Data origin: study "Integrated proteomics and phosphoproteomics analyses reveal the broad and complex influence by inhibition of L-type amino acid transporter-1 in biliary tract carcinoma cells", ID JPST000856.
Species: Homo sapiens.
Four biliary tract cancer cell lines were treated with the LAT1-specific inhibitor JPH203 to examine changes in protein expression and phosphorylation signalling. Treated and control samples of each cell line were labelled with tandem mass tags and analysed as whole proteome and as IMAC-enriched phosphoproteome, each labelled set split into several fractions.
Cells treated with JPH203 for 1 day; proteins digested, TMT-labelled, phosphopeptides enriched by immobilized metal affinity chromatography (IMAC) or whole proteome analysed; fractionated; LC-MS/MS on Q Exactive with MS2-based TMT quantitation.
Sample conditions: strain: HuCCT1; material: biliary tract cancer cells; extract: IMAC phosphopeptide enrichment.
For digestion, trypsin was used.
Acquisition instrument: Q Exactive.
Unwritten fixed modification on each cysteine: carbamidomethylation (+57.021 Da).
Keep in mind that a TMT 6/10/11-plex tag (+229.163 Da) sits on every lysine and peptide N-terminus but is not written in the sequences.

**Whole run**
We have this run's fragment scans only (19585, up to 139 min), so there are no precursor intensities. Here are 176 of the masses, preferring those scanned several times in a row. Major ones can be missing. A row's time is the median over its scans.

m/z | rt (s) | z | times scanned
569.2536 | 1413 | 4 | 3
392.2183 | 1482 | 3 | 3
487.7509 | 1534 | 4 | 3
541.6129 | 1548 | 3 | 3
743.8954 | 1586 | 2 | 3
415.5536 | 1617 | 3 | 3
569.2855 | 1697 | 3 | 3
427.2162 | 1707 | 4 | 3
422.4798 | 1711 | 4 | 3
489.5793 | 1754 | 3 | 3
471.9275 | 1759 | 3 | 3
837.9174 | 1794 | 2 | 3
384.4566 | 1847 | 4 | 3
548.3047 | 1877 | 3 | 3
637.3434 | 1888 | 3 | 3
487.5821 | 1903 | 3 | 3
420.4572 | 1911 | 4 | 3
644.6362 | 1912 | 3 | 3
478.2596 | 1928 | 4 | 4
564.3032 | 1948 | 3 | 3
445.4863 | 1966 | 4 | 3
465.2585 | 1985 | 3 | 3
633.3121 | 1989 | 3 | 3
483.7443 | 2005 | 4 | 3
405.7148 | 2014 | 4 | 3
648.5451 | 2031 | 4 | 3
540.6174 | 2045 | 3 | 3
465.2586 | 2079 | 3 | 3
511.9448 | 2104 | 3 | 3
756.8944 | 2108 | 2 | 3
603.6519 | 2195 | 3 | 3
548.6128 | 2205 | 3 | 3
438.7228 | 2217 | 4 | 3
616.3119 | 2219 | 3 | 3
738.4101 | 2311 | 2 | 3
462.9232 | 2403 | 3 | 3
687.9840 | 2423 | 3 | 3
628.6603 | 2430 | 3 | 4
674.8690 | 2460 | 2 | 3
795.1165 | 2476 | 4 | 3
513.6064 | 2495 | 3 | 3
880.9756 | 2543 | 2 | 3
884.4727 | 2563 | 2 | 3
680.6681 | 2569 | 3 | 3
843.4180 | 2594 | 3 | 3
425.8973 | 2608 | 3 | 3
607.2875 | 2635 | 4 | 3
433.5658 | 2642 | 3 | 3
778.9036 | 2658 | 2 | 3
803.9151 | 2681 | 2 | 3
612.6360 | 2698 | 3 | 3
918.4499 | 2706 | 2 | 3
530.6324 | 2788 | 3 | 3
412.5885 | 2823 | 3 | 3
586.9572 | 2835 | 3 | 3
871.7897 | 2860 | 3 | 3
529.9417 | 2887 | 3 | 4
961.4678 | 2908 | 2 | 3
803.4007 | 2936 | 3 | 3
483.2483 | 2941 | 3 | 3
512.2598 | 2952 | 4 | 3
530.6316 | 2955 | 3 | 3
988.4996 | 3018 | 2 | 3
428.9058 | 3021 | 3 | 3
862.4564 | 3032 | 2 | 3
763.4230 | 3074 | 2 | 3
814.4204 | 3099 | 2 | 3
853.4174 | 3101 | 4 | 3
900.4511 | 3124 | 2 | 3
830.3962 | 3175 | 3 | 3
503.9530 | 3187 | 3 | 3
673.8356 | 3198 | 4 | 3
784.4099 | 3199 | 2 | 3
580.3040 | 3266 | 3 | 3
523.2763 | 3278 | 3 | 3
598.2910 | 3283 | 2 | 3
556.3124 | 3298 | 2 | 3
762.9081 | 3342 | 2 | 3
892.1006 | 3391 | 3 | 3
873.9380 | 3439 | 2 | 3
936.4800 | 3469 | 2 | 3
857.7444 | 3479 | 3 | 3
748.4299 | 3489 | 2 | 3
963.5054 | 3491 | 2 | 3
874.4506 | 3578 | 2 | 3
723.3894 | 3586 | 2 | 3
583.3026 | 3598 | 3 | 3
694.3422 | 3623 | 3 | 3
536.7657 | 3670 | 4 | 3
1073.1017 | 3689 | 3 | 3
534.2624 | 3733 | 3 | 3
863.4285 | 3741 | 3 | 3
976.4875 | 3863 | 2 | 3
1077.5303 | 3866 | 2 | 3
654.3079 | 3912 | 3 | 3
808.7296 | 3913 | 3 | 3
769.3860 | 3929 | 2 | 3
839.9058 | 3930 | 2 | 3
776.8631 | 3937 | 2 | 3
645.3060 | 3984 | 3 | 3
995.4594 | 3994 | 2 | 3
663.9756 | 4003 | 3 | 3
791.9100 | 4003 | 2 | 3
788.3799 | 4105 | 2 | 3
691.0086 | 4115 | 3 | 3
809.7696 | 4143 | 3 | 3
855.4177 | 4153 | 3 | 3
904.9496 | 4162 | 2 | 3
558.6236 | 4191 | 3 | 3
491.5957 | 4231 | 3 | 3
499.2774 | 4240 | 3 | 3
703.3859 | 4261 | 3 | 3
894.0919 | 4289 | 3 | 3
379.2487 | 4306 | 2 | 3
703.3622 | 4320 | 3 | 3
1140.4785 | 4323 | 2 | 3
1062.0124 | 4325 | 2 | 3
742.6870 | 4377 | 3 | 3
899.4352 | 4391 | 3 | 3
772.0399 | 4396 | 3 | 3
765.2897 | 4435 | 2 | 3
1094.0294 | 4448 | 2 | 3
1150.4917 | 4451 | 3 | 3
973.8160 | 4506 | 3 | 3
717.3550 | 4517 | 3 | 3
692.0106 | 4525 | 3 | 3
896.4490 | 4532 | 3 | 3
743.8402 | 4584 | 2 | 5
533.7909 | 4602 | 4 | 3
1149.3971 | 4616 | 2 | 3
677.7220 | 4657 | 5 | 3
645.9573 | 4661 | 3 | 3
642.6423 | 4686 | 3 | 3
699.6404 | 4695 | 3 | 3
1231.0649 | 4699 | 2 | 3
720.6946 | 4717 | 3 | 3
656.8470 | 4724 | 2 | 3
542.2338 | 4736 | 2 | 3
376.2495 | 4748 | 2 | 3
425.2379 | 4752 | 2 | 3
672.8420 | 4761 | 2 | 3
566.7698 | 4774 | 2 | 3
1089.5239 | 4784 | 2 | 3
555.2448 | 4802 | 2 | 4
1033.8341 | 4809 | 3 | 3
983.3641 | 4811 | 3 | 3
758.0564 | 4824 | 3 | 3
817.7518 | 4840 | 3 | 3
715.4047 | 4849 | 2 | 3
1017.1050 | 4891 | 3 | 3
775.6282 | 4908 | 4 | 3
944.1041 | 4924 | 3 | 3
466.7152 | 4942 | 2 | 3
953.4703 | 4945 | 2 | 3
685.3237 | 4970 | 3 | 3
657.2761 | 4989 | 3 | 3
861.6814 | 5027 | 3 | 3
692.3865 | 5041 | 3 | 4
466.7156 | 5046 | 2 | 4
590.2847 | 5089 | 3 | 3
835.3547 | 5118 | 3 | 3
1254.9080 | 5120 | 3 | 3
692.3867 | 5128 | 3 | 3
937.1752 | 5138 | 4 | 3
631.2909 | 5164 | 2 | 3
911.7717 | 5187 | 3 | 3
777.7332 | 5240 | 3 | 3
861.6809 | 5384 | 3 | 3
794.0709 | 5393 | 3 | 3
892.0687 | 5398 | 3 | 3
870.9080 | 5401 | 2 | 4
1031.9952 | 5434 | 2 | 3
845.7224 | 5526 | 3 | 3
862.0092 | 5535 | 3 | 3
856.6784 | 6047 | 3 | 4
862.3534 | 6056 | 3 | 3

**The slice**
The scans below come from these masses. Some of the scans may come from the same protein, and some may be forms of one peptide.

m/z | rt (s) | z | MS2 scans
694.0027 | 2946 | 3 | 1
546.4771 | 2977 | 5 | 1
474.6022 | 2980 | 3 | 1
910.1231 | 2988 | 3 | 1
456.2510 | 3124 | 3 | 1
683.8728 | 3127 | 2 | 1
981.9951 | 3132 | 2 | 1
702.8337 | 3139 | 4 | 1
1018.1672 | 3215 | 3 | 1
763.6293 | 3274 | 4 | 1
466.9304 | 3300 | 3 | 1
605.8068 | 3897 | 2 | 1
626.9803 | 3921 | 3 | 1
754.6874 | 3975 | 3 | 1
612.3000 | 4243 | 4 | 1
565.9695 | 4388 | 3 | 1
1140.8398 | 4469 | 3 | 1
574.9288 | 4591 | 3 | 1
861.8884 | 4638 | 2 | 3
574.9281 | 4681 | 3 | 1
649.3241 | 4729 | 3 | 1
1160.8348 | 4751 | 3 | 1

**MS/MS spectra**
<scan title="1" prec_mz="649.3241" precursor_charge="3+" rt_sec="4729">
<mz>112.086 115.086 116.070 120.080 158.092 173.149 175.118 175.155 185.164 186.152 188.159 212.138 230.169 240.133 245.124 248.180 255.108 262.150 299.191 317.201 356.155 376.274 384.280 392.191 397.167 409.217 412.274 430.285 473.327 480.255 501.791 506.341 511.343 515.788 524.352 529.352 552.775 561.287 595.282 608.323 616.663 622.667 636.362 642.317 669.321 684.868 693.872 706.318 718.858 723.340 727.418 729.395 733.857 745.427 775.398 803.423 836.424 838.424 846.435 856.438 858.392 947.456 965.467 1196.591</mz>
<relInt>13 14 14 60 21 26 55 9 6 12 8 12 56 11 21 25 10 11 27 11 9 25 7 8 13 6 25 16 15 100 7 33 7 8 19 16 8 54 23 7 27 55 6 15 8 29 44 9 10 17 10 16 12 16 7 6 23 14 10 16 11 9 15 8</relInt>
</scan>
Fragment ions: 175.118 (y1+ +R); 262.150 (y2+ +S); 409.217 (y3+ +F); 480.255 (y4+ +A); 595.282 (y5+ +D); 723.340 (y6+ +Q); 836.424 (y7+ +L); 965.467 (y8+ +E); 561.287 (y9++ +R); 669.321 (y11++ +TD); 718.858 (y12++ +V); 775.398 (y13++ +L); 397.167 (b1+ +S(ph)); 733.857 (b10++); 158.092 (y1-NH3+); 245.124 (y2-NH3+); 392.191 (y3-NH3+); 706.318 (y6-NH3+); 947.456 (y8-H2O+); 552.775 (y9-NH3++); 412.274 (b2-H3PO4+); 511.343 (b3-H3PO4+); 727.418 (b5-H3PO4+); 684.868 (b10-H3PO4++); 616.663 (prec-H3PO4+++); 112.086 (immonium R-NH3); 120.080 (immonium F); 230.169 (whole tag)
ID: S(ph)LVTDRELQDAFSR
Reliability: good, 90%
Alternative assignments: SLVT(ph)DRELQDAFSR (speculative, 10%)

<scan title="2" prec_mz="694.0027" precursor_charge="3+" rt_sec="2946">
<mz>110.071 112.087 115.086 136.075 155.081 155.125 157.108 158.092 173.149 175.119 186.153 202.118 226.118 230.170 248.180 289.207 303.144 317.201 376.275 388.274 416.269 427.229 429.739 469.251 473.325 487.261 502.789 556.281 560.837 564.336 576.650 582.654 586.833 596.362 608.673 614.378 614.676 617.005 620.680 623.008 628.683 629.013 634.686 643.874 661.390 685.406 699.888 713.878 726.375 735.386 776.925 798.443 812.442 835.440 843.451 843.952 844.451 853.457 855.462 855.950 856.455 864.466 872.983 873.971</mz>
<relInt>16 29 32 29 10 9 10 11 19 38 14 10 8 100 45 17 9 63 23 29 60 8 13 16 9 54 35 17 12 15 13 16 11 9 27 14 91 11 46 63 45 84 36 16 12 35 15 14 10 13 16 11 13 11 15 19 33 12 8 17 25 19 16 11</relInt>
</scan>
Fragment ions: 175.119 (y1+ +R); 487.261 (y5+); 317.201 (b1+ +S); 416.269 (b2+ +V); 685.406 (b5+ +PTA); 502.789 (b7++ +YR); 713.878 (b10++ +VS(ph)R); 157.108 (y1-H2O+); 158.092 (y1-NH3+); 469.251 (y5-H2O+); 556.281 (y6-H3PO4+); 596.362 (b4-H2O+); 586.833 (b9-H3PO4++); 289.207 (a1+); 388.274 (a2+); 226.118 (internal PGA); 112.087 (immonium R-NH3); 136.075 (immonium Y); 230.170 (whole tag)
ID: SVPTAYRVS(ph)RS(ph)PGASR
Reliability: good, 85%
Alternative assignments: SVPTAY(ph)RVSRS(ph)PGASR (speculative, 10%)

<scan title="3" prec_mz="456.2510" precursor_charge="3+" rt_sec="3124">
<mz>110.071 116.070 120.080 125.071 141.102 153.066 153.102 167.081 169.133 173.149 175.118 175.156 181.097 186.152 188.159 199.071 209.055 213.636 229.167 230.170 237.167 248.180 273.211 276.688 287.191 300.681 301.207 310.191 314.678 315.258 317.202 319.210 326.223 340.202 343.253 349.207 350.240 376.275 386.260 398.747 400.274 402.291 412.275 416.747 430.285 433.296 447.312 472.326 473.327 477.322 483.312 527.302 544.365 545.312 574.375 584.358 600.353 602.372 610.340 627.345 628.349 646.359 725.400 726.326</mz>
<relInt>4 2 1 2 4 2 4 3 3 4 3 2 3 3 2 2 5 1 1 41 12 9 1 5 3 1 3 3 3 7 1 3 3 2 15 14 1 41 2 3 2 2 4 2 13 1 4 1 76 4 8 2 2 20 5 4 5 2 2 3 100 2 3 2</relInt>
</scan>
Fragment ions: 376.275 (y1+ +K); 473.327 (y2+ +P); 237.167 (y2++); 544.365 (y3+ +A); 343.253 (b1+ +L); 430.285 (b2+ +S); 545.312 (b3+ +D); 726.326 (b4+ +T(ph)); 412.275 (b2-H2O+); 527.302 (b3-H2O+); 628.349 (b4-H3PO4+); 725.400 (b5-H3PO4+); 315.258 (a1+); 402.291 (a2+); 230.170 (whole tag)
ID: LSDT(ph)PAPK
Reliability: firm, 99%

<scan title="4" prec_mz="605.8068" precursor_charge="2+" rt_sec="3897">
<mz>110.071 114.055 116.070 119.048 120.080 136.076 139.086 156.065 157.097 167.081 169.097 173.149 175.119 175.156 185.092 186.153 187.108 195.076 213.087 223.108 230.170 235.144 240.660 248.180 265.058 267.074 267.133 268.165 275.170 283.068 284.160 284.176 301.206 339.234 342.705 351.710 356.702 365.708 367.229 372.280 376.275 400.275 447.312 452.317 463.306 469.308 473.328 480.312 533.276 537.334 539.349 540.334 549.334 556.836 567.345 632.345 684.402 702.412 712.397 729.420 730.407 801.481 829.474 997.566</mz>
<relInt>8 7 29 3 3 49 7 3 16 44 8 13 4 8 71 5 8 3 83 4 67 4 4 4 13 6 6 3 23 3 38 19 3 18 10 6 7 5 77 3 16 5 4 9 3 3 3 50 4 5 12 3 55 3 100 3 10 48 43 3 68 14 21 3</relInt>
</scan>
Fragment ions: 116.070 (y1+ +P); 283.068 (y2+ +S(ph)); 367.229 (b1+ +H); 480.312 (b2+ +L); 567.345 (b3+ +S); 730.407 (b4+ +Y); 365.708 (b4++); 829.474 (b5+ +V); 185.092 (y2-H3PO4+); 265.058 (y2-H2O+); 284.160 (y3-H3PO4+); 549.334 (b3-H2O+); 712.397 (b4-H2O+); 356.702 (b4-H2O++); 997.566 (b7-H3PO4+); 339.234 (a1+); 452.317 (a2+); 539.349 (a3+); 702.412 (a4+); 801.481 (a5+); 267.074 (internal VS(ph)); 110.071 (immonium H); 136.076 (immonium Y); 230.170 (whole tag)
ID: HLSYVVS(ph)P
Reliability: firm, 99%

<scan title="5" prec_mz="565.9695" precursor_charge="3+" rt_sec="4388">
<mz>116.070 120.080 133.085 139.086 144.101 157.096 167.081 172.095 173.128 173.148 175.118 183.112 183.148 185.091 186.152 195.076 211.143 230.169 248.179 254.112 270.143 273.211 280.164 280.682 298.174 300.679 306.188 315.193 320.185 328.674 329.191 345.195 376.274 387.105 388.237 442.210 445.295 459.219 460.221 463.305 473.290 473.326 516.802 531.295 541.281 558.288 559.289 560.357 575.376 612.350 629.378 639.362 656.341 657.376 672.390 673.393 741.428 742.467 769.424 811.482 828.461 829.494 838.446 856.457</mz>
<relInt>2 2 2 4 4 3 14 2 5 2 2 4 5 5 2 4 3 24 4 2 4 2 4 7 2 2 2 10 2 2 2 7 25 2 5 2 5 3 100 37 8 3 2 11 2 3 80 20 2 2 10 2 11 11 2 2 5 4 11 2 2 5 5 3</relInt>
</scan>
Fragment ions: 376.274 (y1+ +K); 463.305 (y2+ +S); 560.357 (y3+ +P); 280.682 (y3++); 345.195 (b1+ +D); 460.221 (b2+ +D); 559.289 (b3+ +V); 656.341 (b4+ +P); 769.424 (b5+ +L); 856.457 (b6+ +S); 445.295 (y2-H2O+); 629.378 (y4-H3PO4+); 315.193 (y4-H3PO4++); 742.467 (y5-H3PO4+); 829.494 (y6-H3PO4+); 442.210 (b2-H2O+); 541.281 (b3-H2O+); 838.446 (b6-H2O+); 531.295 (a3+); 741.428 (a5+); 828.461 (a6+); 157.096 (internal PS-CO); 167.081 (internal PS-H2O); 183.148 (internal PL-CO); 185.091 (internal PS); 211.143 (internal PL); 280.164 (internal PLS-H2O); 298.174 (internal PLS); 230.169 (whole tag)
ID: DDVPLSLS(ph)PSK
Reliability: firm, 99%

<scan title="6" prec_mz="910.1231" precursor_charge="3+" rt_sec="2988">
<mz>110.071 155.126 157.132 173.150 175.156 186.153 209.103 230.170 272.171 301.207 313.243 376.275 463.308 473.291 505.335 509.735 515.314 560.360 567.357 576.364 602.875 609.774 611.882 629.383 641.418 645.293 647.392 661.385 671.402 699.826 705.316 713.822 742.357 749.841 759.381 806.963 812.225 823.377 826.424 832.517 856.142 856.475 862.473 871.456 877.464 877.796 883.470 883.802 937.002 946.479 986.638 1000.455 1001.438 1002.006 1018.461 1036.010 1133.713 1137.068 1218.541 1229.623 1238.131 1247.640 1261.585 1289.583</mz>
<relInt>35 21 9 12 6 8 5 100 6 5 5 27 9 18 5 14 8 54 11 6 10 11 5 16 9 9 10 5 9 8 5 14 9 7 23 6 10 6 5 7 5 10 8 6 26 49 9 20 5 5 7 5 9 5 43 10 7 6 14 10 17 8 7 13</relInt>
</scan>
Fragment ions: 376.275 (y1+ +K); 463.308 (y2+ +S); 560.360 (y3+ +P); 515.314 (b2+ +ER); 759.381 (b4+ +ED); 1018.461 (b7+ +SGD); 509.735 (b7++); 1218.541 (b9+ +AE); 609.774 (b9++); 1289.583 (b10+ +A); 645.293 (b10++); 713.822 (b11++ +H); 272.171 (y3-NH3++); 629.383 (y4-H3PO4+); 986.638 (y5-H3PO4+); 1133.713 (y6-H3PO4+); 567.357 (y6-H3PO4++); 602.875 (y7-H3PO4++); 671.402 (y8-H3PO4++); 806.963 (y11-H3PO4++); 742.357 (b4-NH3+); 1000.455 (b7-H2O+); 1001.438 (b7-NH3+); 705.316 (b11-NH3++); 1036.010 (b15-H3PO4++); 1261.585 (a10+); 877.464 (prec-H3PO4+++); 209.103 (internal AH); 505.335 (internal FK); 110.071 (immonium H); 230.170 (whole tag); 877.796 (prec-H3PO4+++ 13C)
ID: EREDSGDAEAHAFKS(ph)PSK
Reliability: firm, 99%

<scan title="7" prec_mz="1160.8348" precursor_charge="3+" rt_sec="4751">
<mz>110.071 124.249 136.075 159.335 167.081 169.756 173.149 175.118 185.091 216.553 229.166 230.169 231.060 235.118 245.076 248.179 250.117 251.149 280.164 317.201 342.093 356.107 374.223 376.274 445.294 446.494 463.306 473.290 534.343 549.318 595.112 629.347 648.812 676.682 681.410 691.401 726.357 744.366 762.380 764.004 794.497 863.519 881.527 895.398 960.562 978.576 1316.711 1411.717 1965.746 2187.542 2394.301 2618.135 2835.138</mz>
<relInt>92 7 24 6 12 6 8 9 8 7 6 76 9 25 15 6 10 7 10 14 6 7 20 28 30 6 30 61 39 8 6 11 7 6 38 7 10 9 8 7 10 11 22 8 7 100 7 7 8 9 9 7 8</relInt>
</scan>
Fragment ions: 376.274 (y1+ +K); 463.306 (y2+ +S); 534.343 (y3+ +A); 681.410 (y4+ +F); 794.497 (y5+ +L); 881.527 (y6+ +S); 978.576 (y7+ +P); 317.201 (b1+ +S); 374.223 (b2+ +G); 473.290 (b3+ +V); 762.380 (b6+ +SSD); 863.519 (y6-H2O+); 960.562 (y7-H2O+); 549.318 (y8-H2O++); 629.347 (b5-H2O+); 744.366 (b6-H2O+); 445.294 (a3+); 167.081 (internal PS-H2O); 185.091 (internal PS); 231.060 (internal DD); 235.118 (internal HP); 245.076 (internal ED); 251.149 (internal LH); 110.071 (immonium H); 136.075 (immonium Y); 230.169 (whole tag)
ID: SGVSSDNEDDDDEEDGNY(ph)LHPSLFASK
Reliability: tentative, 45%
Alternative assignments: SGVSS(ph)DNEDDDDEEDGNYLHPSLFASK (speculative, 30%); SGVS(ph)SDNEDDDDEEDGNYLHPSLFASK (speculative, 15%)

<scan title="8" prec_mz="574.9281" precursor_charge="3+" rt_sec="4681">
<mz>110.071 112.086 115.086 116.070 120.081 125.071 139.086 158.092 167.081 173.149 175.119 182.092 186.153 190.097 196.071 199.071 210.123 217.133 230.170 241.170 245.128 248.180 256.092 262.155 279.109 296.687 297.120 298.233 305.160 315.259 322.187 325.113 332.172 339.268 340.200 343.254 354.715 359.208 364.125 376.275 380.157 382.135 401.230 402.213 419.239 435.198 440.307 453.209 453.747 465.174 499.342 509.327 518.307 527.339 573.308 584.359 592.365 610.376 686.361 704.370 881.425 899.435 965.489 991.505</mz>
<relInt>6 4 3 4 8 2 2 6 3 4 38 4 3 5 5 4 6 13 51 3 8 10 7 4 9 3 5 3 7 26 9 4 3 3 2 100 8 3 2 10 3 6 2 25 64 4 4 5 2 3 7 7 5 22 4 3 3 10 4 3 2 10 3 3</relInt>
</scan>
Fragment ions: 175.119 (y1+ +R); 322.187 (y2+ +F); 419.239 (y3+ +P); 210.123 (y3++); 518.307 (y4+ +V); 704.370 (y6+ +EG); 343.254 (b1+ +L); 440.307 (b2+ +P); 527.339 (b3+ +S); 158.092 (y1-NH3+); 305.160 (y2-NH3+); 401.230 (y3-H2O+); 402.213 (y3-NH3+); 686.361 (y6-H2O+); 509.327 (b3-H2O+); 610.376 (b4-H2O+); 315.259 (a1+); 499.342 (a3+); 217.133 (internal PF-CO); 245.128 (internal PF); 112.086 (immonium R-NH3); 120.081 (immonium F); 230.170 (whole tag)
ID: LPSTS(ph)GS(ph)EGVPFR
Reliability: tentative, 40%
Alternative assignments: LPST(ph)SGS(ph)EGVPFR (speculative, 30%); LPST(ph)S(ph)GSEGVPFR (speculative, 20%)

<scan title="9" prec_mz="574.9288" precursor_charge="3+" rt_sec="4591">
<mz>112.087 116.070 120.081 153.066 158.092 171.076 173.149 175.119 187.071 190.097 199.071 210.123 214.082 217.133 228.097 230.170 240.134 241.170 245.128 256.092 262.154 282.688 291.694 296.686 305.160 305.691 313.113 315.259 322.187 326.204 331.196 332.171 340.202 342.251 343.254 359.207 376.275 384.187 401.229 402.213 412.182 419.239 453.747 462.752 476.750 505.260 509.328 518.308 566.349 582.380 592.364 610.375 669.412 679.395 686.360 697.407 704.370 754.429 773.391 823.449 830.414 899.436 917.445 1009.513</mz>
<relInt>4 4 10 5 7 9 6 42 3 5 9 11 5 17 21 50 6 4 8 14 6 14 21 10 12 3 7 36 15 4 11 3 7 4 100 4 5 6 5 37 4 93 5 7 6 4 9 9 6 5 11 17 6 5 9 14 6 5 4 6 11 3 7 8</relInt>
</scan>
Fragment ions: 175.119 (y1+ +R); 322.187 (y2+ +F); 419.239 (y3+ +P); 210.123 (y3++); 518.308 (y4+ +V); 704.370 (y6+ +EG); 343.254 (b1+ +L); 158.092 (y1-NH3+); 305.160 (y2-NH3+); 401.229 (y3-H2O+); 402.213 (y3-NH3+); 686.360 (y6-H2O+); 773.391 (y7-H3PO4+); 830.414 (y8-H3PO4+); 917.445 (y9-H3PO4+); 509.328 (b3-H3PO4+); 610.375 (b4-H3PO4+); 697.407 (b5-H3PO4+); 754.429 (b6-H3PO4+); 315.259 (a1+); 187.071 (internal EG); 217.133 (internal PF-CO); 245.128 (internal PF); 112.087 (immonium R-NH3); 120.081 (immonium F); 230.170 (whole tag)
ID: LPS(ph)TSGS(ph)EGVPFR
Reliability: fair, 75%
Alternative assignments: LPST(ph)SGS(ph)EGVPFR (speculative, 20%)

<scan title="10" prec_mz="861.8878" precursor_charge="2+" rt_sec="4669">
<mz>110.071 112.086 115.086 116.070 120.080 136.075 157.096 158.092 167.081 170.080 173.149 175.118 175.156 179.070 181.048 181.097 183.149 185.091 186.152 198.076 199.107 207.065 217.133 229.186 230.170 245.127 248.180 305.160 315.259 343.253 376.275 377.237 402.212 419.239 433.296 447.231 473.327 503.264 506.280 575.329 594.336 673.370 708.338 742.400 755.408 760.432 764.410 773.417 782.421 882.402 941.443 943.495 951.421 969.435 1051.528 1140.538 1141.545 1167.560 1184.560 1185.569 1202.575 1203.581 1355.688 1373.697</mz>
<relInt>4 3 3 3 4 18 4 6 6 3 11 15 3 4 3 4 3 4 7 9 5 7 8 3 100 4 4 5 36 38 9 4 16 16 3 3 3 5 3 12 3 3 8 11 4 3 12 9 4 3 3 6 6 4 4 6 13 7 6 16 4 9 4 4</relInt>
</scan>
Fragment ions: 175.118 (y1+ +R); 419.239 (y3+ +PF); 575.329 (y5+ +GV); 343.253 (b1+ +L); 158.092 (y1-NH3+); 305.160 (y2-NH3+); 402.212 (y3-NH3+); 315.259 (a1+); 112.086 (immonium R-NH3); 120.080 (immonium F); 230.170 (whole tag)
ID: LPS(ph)TS(ph)GSEGVPFR
Reliability: speculative, 25%
Alternative assignments: LPS(ph)TSGS(ph)EGVPFR (speculative, 20%); LPS(ph)T(ph)SGSEGVPFR (speculative, 15%); LPST(ph)S(ph)GSEGVPFR (speculative, 10%)

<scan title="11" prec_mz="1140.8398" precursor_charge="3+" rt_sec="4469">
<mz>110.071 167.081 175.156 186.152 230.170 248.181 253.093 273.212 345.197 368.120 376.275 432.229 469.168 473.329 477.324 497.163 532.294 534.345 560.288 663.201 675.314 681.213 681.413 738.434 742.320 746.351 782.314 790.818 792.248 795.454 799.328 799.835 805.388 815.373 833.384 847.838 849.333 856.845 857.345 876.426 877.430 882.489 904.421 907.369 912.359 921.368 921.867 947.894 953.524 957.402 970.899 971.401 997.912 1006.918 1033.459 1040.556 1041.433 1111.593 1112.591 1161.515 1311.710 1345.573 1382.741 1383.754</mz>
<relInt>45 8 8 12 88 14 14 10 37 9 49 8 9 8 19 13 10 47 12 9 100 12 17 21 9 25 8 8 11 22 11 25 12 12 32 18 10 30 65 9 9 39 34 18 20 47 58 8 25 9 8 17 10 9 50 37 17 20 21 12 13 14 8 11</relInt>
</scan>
Fragment ions: 376.275 (y1+ +K); 477.324 (y2+ +T); 534.345 (y3+ +G); 681.413 (y4+ +F); 738.434 (y5+ +G); 795.454 (y6+ +G); 882.489 (y7+ +S); 953.524 (y8+ +A); 1040.556 (y9+ +S); 1111.593 (y10+ +A); 1311.710 (y12+ +SL); 1382.741 (y13+ +A); 345.197 (b1+ +D); 432.229 (b2+ +S); 560.288 (b3+ +Q); 675.314 (b4+ +D); 746.351 (b5+ +A); 833.384 (b6+ +S); 904.421 (b7+ +A); 1033.459 (b8+ +E); 1161.515 (b9+ +Q); 815.373 (b6-H2O+); 1345.573 (b11-H3PO4+); 799.328 (b13-H3PO4++); 856.845 (b14-H3PO4++); 921.368 (b15-H3PO4++); 970.899 (b16-H3PO4++); 532.294 (a3+); 805.388 (a6+); 876.426 (a7+); 253.093 (internal DH); 368.120 (internal DHD); 497.163 (internal HDDE); 110.071 (immonium H); 230.170 (whole tag); 877.430 (a7+ 13C); 921.867 (b15-H3PO4++ 13C); 971.401 (b16-H3PO4++ 13C); 1112.591 (y10+ 13C); 1383.754 (y13+ 13C)
ID: DSQDASAEQS(ph)DHDDEVASLASASGGFGTK
Reliability: firm, 99%

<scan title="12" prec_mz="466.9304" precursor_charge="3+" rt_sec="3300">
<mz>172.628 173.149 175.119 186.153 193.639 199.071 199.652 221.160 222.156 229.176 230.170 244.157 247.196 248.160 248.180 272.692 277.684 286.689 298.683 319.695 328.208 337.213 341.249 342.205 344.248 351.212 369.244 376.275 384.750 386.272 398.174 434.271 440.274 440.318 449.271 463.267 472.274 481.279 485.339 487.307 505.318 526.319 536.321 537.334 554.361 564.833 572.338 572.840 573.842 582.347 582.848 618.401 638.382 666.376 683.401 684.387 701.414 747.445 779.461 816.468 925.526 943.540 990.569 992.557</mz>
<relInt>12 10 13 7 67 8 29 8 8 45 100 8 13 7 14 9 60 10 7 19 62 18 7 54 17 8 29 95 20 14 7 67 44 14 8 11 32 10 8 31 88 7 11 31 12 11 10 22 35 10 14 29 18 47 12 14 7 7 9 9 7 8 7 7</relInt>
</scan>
Fragment ions: 376.275 (y1+ +K); 505.318 (y2+ +E); 618.401 (y3+ +L); 747.445 (y4+ +E); 386.272 (b1+ +R); 193.639 (b1++); 485.339 (b2+ +V); 487.307 (y2-H2O+); 244.157 (y2-H2O++); 816.468 (y5-H3PO4+); 554.361 (b3-H3PO4+); 277.684 (b3-H3PO4++); 683.401 (b4-H3PO4+); 342.205 (b4-H3PO4++); 925.526 (b6-H3PO4+); 463.267 (b6-H3PO4++); 434.271 (prec-H3PO4+++); 230.170 (whole tag)
ID: RVS(ph)ELEK
Reliability: firm, 99%

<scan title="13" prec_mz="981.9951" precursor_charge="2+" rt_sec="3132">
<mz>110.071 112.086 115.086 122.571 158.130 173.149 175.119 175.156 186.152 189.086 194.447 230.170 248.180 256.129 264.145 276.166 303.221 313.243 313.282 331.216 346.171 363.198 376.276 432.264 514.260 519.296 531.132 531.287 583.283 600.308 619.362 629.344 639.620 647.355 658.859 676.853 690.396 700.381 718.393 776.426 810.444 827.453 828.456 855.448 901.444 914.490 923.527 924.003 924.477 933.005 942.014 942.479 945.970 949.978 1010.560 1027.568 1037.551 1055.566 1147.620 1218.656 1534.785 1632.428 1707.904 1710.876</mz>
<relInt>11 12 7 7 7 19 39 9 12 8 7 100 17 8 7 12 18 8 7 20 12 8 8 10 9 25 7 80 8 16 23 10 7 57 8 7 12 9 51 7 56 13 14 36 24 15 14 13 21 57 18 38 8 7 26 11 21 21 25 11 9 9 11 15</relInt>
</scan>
Fragment ions: 175.119 (y1+ +R); 276.166 (y2+ +T); 363.198 (y3+ +S); 531.287 (y5+ +PA); 331.216 (b1+ +T); 432.264 (b2+ +T); 519.296 (b3+ +S); 647.355 (b4+ +Q); 718.393 (b5+ +A); 855.448 (b6+ +H); 942.479 (b7+ +S); 1055.566 (b8+ +L); 346.171 (y3-NH3+); 514.260 (y5-NH3+); 600.308 (y6-H3PO4+); 810.444 (y8-H3PO4+); 923.527 (y9-H3PO4+); 1010.560 (y10-H3PO4+); 1147.620 (y11-H3PO4+); 1218.656 (y12-H3PO4+); 1534.785 (y15-H3PO4+); 629.344 (b4-H2O+); 700.381 (b5-H2O+); 924.477 (b7-H2O+); 1037.551 (b8-H2O+); 303.221 (a1+); 619.362 (a4+); 690.396 (a5+); 827.453 (a6+); 914.490 (a7+); 1027.568 (a8+); 933.005 (prec-H3PO4++); 189.086 (internal TS); 256.129 (internal PAS); 110.071 (immonium H); 112.086 (immonium R-NH3); 230.170 (whole tag)
ID: TTSQAHSLPLS(ph)PASTR
Reliability: firm, 99%

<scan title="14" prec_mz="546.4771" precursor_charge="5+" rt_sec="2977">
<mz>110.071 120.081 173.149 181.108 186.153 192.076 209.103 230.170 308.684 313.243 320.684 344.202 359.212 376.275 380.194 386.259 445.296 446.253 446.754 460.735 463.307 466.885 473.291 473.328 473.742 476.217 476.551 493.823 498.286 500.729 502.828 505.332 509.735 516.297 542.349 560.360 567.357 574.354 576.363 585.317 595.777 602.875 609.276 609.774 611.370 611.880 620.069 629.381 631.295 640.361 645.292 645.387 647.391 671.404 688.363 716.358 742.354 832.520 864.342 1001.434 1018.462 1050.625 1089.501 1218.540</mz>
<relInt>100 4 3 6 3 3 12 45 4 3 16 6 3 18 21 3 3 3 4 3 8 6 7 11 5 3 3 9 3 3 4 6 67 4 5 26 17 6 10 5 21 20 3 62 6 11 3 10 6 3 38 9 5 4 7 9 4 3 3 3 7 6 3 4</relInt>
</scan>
The same neutral mass as scan 6, at another charge and at about the same time. Shared peaks include that scan's b7+, b7++, b9+, b9++, b10++, y1+, y2+ and y3+.
Fragment ions: 376.275 (y1+ +K); 463.307 (y2+ +S); 560.360 (y3+ +P); 359.212 (b1+ +E); 380.194 (b4++ +RED); 1018.462 (b7+ +SGD); 509.735 (b7++); 1089.501 (b8+ +A); 1218.540 (b9+ +E); 609.774 (b9++); 645.292 (b10++ +A); 476.217 (b11+++ +H); 445.296 (y2-H2O+); 542.349 (y3-H2O+); 629.381 (y4-H3PO4+); 493.823 (y5-H3PO4++); 567.357 (y6-H3PO4++); 602.875 (y7-H3PO4++); 671.404 (y8-H3PO4++); 498.286 (b2-NH3+); 742.354 (b4-NH3+); 1001.434 (b7-NH3+); 500.729 (b7-H2O++); 181.108 (internal AH-CO); 209.103 (internal AH); 505.332 (internal FK); 110.071 (immonium H); 120.081 (immonium F); 230.170 (whole tag); 476.551 (b11+++ 13C)
ID: EREDSGDAEAHAFKS(ph)PSK
Reliability: firm, 99%

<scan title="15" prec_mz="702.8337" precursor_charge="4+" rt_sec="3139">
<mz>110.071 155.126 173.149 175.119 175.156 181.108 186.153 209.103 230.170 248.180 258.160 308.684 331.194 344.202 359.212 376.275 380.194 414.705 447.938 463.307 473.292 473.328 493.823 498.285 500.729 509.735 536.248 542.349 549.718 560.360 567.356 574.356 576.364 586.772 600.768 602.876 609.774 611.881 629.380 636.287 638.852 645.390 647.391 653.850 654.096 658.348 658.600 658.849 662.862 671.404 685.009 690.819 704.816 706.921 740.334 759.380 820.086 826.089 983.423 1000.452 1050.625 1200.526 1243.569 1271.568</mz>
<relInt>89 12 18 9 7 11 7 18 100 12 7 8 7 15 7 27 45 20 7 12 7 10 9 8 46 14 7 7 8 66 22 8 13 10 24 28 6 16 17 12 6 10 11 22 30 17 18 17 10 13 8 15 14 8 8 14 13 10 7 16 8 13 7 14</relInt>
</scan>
Against scan 14, the neutral mass is about 79.96 Da heavier. The peaks in common include scan 14's b1+, b4++, y1+, y2+ and y3+. Shifted by that mass, divided by the ion's charge: that scan's b7++ to 549.718.
Fragment ions: 376.275 (y1+ +K); 463.307 (y2+ +S); 560.360 (y3+ +P); 359.212 (b1+ +E); 258.160 (b2++ +R); 759.380 (b4+ +ED); 380.194 (b4++); 549.718 (b7++ +S(ph)GD); 542.349 (y3-H2O+); 629.380 (y4-H3PO4+); 493.823 (y5-H3PO4++); 567.356 (y6-H3PO4++); 602.876 (y7-H3PO4++); 671.404 (y8-H3PO4++); 706.921 (y9-H3PO4++); 498.285 (b2-NH3+); 414.705 (b5-H3PO4++); 1000.452 (b7-H3PO4+); 500.729 (b7-H3PO4++); 536.248 (b8-H3PO4++); 1200.526 (b9-H3PO4+); 600.768 (b9-H3PO4++); 1271.568 (b10-H3PO4+); 636.287 (b10-H3PO4++); 704.816 (b11-H3PO4++); 740.334 (b12-H3PO4++); 181.108 (internal AH-CO); 209.103 (internal AH); 110.071 (immonium H); 230.170 (whole tag)
ID: EREDS(ph)GDAEAHAFKS(ph)PSK
Reliability: firm, 99%

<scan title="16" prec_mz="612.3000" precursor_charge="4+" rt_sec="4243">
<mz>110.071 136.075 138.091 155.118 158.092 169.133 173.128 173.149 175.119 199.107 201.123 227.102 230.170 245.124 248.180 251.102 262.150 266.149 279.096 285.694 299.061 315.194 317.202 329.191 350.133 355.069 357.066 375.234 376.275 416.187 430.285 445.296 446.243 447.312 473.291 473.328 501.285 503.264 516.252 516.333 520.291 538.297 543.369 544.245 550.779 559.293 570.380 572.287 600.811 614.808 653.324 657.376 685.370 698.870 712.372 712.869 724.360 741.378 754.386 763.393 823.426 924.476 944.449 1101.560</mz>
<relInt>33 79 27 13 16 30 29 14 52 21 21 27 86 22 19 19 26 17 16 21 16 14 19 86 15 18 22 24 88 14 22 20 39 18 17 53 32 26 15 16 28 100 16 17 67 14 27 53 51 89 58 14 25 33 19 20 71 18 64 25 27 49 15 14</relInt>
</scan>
Fragment ions: 175.119 (y1+ +R); 262.150 (y2+ +S); 375.234 (y3+ +I); 538.297 (y4+ +Y); 653.324 (y5+ +D); 724.360 (y6+ +A); 823.426 (y7+ +V); 924.476 (y8+ +T); 446.243 (b2+ +TD); 503.264 (b3+ +G); 158.092 (y1-NH3+); 245.124 (y2-NH3+); 520.291 (y4-H2O+); 572.287 (b4-H3PO4+); 685.370 (b5-H3PO4+); 944.449 (b8-H3PO4+); 550.779 (b9-H3PO4++); 614.808 (b10-H3PO4++); 712.869 (b12-H3PO4++); 763.393 (b13-H3PO4++); 173.128 (internal IS-CO); 201.123 (internal IS); 251.102 (internal DY-CO); 279.096 (internal DY); 350.133 (internal ADY); 416.187 (internal SGDR); 136.075 (immonium Y); 230.170 (whole tag)
ID: TDGS(ph)ISGDRQPVTVADYISR
Reliability: good, 85%
Alternative assignments: TDGSIS(ph)GDRQPVTVADYISR (speculative, 15%)

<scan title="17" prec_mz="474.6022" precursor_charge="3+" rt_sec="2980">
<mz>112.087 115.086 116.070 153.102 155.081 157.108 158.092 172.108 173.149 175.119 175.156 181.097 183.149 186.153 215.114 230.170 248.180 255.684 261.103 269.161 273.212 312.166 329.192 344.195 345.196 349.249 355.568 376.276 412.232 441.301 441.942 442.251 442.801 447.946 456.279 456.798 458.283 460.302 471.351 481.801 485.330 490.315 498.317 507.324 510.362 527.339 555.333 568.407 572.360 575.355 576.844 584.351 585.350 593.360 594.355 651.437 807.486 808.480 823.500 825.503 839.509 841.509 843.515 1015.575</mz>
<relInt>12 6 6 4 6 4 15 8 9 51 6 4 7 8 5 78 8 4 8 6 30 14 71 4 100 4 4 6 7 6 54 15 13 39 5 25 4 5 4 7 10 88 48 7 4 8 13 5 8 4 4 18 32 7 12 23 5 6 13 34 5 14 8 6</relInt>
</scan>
Fragment ions: 175.119 (y1+ +R); 329.192 (y3+ +PG); 345.196 (b1+ +D); 442.251 (b2+ +P); 555.333 (b3+ +L); 456.798 (b4++ +K); 157.108 (y1-H2O+); 158.092 (y1-NH3+); 215.114 (y2-NH3+); 312.166 (y3-NH3+); 412.232 (y4-H3PO4+); 490.315 (y7-H3PO4++); 498.317 (b5-H3PO4++); 575.355 (b7-H3PO4++); 527.339 (a3+); 441.942 (prec-H3PO4+++); 155.081 (internal PG); 471.351 (internal LK); 112.087 (immonium R-NH3); 230.170 (whole tag)
ID: DPLKT(ph)PGR
Reliability: firm, 99%

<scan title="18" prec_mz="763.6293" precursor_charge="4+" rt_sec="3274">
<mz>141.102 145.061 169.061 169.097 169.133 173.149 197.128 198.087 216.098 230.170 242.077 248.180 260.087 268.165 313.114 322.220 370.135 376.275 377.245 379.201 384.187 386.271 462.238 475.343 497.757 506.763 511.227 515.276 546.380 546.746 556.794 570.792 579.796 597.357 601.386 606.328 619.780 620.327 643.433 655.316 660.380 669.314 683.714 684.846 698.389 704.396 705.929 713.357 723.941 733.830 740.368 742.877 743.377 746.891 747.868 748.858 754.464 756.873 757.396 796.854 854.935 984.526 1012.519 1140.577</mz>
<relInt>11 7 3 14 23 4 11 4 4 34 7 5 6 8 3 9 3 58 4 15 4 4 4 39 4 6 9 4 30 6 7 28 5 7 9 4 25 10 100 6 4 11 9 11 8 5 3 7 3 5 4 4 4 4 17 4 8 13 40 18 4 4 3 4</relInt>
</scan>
Fragment ions: 376.275 (y1+ +K); 475.343 (y2+ +V); 546.380 (y3+ +A); 643.433 (y4+ +P); 322.220 (y4++); 386.271 (b1+ +R); 619.780 (b9++); 669.314 (b10++ +V); 733.830 (b11++ +E); 754.464 (y5-NH3+); 757.396 (b5-H3PO4+); 379.201 (b5-H3PO4++); 511.227 (b7-H2O++); 1012.519 (b8-H3PO4+); 506.763 (b8-H3PO4++); 546.746 (b8-H2O++); 1140.577 (b9-H3PO4+); 570.792 (b9-H3PO4++); 620.327 (b10-H3PO4++); 684.846 (b11-H3PO4++); 713.357 (b12-H3PO4++); 756.873 (b13-H3PO4++); 796.854 (b13-H2O++); 854.935 (b15-H3PO4++); 141.102 (internal PA-CO); 145.061 (internal GS); 169.097 (internal PA); 169.133 (internal PV-CO); 197.128 (internal PV); 198.087 (internal SQ-H2O); 216.098 (internal SQ); 242.077 (internal GSD-H2O); 260.087 (internal GSD); 268.165 (internal PVA); 384.187 (internal PSAQ); 230.170 (whole tag)
ID: RACAS(ph)PSAQVEGSPVAGSDGSQPAVK
Reliability: firm, 99%

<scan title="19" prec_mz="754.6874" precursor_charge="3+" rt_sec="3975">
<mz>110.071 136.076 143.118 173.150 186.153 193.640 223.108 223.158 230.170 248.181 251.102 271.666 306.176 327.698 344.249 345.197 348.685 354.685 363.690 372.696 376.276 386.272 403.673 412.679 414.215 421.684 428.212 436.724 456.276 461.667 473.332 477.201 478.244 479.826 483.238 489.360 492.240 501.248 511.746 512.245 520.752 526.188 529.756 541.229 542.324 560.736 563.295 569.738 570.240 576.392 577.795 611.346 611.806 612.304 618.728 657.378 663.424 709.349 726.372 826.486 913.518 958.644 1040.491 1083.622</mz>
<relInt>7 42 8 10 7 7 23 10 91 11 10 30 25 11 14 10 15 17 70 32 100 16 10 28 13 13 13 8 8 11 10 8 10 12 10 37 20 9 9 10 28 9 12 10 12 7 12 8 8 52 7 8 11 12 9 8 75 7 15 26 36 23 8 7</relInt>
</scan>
Fragment ions: 376.276 (y1+ +K); 489.360 (y2+ +L); 576.392 (y3+ +S); 663.424 (y4+ +S); 826.486 (y5+ +Y); 913.518 (y6+ +S); 1083.622 (y8+ +GL); 386.272 (b1+ +R); 193.640 (b1++); 461.667 (b5++); 526.188 (b6++ +E); 618.728 (b8++ +QG); 456.276 (b2-NH3+); 271.666 (b3-H3PO4++); 412.679 (b5-H3PO4++); 477.201 (b6-H3PO4++); 541.229 (b7-H3PO4++); 569.738 (b8-H3PO4++); 612.304 (a3+); 223.108 (internal SY-CO); 251.102 (internal SY); 428.212 (internal EQGL); 136.076 (immonium Y); 230.170 (whole tag); 570.240 (b8-H3PO4++ 13C)
ID: RSS(ph)S(ph)DEQGLSYSSLK
Reliability: good, 85%
Alternative assignments: RS(ph)SS(ph)DEQGLSYSSLK (speculative, 10%)

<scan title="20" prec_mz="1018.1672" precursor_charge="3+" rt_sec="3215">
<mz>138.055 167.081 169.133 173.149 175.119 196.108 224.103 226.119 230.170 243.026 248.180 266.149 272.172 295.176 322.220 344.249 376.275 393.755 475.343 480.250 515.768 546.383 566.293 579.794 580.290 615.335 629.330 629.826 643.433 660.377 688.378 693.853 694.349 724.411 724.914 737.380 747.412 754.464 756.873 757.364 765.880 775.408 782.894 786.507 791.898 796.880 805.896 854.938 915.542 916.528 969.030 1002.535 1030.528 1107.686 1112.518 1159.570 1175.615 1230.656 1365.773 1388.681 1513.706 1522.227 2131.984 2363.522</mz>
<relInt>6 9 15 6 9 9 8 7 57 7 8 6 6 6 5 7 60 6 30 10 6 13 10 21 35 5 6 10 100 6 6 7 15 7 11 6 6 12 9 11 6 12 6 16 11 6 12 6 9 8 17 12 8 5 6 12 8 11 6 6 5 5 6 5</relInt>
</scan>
Fragment ions: 376.275 (y1+ +K); 475.343 (y2+ +V); 546.383 (y3+ +A); 643.433 (y4+ +P); 322.220 (y4++); 915.542 (y7+ +GSQ); 688.378 (b4+); 775.408 (b5+ +S); 480.250 (b7++ +PS); 1030.528 (b8+ +A); 515.768 (b8++); 579.794 (b9++ +Q); 629.330 (b10++ +V); 693.853 (b11++ +E); 754.464 (y5-NH3+); 756.873 (b13-H3PO4++); 854.938 (b15-H3PO4++); 660.377 (a4+); 747.412 (a5+); 1002.535 (a8+); 226.119 (internal QP); 230.170 (whole tag); 580.290 (b9++ 13C); 629.826 (b10++ 13C); 694.349 (b11++ 13C)
ID: RACASPSAQVEGS(ph)PVAGSDGSQPAVK isolated at M+1
Reliability: fair, 80%
Alternative assignments: RACASPSAQVEGSPVAGS(ph)DGSQPAVK isolated at M+1 (speculative, 10%)

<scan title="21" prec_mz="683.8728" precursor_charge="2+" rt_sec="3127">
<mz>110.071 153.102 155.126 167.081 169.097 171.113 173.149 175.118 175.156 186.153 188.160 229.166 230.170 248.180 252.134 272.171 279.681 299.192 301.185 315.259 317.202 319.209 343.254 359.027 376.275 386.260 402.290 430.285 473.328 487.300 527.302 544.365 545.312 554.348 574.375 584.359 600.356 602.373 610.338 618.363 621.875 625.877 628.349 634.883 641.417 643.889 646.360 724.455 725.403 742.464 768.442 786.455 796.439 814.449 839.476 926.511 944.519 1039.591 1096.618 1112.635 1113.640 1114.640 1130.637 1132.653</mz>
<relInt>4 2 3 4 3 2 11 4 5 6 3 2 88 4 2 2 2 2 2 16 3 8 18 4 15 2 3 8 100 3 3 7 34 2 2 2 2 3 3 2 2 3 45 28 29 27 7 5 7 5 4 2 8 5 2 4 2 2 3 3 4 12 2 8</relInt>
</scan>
Same neutral mass as scan 3, at another charge and at about the same time. Shared peaks include that scan's b1+, b2+, b3+, y1+, y2+ and y3+.
Fragment ions: 376.275 (y1+ +K); 473.328 (y2+ +P); 544.365 (y3+ +A); 641.417 (y4+ +P); 343.254 (b1+ +L); 430.285 (b2+ +S); 545.312 (b3+ +D); 724.455 (y5-H3PO4+); 839.476 (y6-H3PO4+); 926.511 (y7-H3PO4+); 527.302 (b3-H2O+); 628.349 (b4-H3PO4+); 725.403 (b5-H3PO4+); 796.439 (b6-H3PO4+); 315.259 (a1+); 402.290 (a2+); 634.883 (prec-H3PO4++); 169.097 (internal PA); 230.170 (whole tag)
ID: LSDT(ph)PAPK
Reliability: firm, 99%

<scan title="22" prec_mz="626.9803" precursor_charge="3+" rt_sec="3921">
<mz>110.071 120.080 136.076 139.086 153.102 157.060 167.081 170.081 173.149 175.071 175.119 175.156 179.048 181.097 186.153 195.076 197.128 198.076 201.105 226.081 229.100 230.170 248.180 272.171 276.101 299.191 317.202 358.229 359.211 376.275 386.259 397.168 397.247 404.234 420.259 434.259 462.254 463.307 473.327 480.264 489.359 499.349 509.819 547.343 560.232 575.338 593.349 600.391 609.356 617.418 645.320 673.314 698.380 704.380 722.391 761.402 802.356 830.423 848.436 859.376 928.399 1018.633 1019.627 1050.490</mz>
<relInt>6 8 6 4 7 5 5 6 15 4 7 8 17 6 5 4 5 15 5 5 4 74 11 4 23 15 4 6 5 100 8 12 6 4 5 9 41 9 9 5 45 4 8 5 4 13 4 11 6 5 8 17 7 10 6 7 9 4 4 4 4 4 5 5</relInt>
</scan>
Fragment ions: 376.275 (y1+ +K); 489.359 (y2+ +L); 617.418 (y3+ +Q); 397.168 (b1+ +S(ph)); 560.232 (b2+ +Y); 673.314 (b3+ +L); 802.356 (b4+ +E); 859.376 (b5+ +G); 600.391 (y3-NH3+); 462.254 (b2-H3PO4+); 575.338 (b3-H3PO4+); 704.380 (b4-H3PO4+); 761.402 (b5-H3PO4+); 848.436 (b6-H3PO4+); 928.399 (b6-H2O+); 1050.490 (b8-H3PO4+); 645.320 (a3+); 157.060 (internal SS-H2O); 175.071 (internal SS); 136.076 (immonium Y); 230.170 (whole tag)
ID: S(ph)YLEGSSDNQLK
Reliability: firm, 99%

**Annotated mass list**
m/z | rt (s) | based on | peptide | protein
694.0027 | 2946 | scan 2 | SVPTAYRVS(ph)RS(ph)PGASR (site uncertain) | SFSWAP
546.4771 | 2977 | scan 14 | EREDSGDAEAHAFKS(ph)PSK | BRD7
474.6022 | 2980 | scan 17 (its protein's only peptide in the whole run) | DPLKT(ph)PGR | AAAS (rests on one peptide)
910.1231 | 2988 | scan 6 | EREDSGDAEAHAFKS(ph)PSK | BRD7
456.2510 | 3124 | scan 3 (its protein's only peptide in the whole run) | LSDT(ph)PAPK | INO80E (rests on one peptide)
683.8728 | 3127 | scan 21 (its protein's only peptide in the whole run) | LSDT(ph)PAPK | INO80E (rests on one peptide)
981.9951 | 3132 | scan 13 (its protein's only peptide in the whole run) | TTSQAHSLPLS(ph)PASTR | NFKB1 (rests on one peptide)
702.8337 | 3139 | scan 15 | EREDS(ph)GDAEAHAFKS(ph)PSK | BRD7
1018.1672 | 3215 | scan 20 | RACASPSAQVEGS(ph)PVAGSDGSQPAVK isolated at M+1 (site uncertain) | LRWD1
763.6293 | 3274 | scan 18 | RACAS(ph)PSAQVEGSPVAGSDGSQPAVK | LRWD1
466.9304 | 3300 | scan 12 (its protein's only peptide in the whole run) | RVS(ph)ELEK | EEA1 (or a close relative) (rests on one peptide)
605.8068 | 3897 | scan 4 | HLSYVVS(ph)P | ERRFI1
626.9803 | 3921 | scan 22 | S(ph)YLEGSSDNQLK | DDX20
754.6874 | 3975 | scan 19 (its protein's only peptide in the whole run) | RSS(ph)S(ph)DEQGLSYSSLK (site uncertain) | IL1RAP (rests on one peptide)
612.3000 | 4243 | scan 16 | TDGS(ph)ISGDRQPVTVADYISR (site uncertain) | FXR2
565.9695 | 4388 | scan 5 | DDVPLSLS(ph)PSK | LRWD1
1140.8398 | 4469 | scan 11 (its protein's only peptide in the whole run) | DSQDASAEQS(ph)DHDDEVASLASASGGFGTK | EDC4 (rests on one peptide)
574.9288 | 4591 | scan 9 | LPS(ph)TSGS(ph)EGVPFR (site uncertain) | EPHA2
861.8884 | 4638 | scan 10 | LPS(ph)TS(ph)GSEGVPFR (only a guess) | EPHA2, if the peptide is right
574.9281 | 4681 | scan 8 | LPSTS(ph)GS(ph)EGVPFR (site uncertain) | EPHA2
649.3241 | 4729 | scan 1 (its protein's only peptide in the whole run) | S(ph)LVTDRELQDAFSR (site uncertain) | EBNA1BP2 (rests on one peptide)
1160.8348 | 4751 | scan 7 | SGVSSDNEDDDDEEDGNY(ph)LHPSLFASK (site uncertain) | SFSWAP

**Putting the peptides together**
- Scans 2 and 7: 2 peptides of Splicing factor, suppressor of white-apricot homolog (SFSWAP, Q12872). These scans cover residues 279-305 and 824-839 of its 951 residues.
- Scans 5, 18 and 20: 2 peptides of Leucine-rich repeat and WD repeat-containing protein 1 (LRWD1, Q9UFC0). These scans cover residues 236-272 of its 647 residues.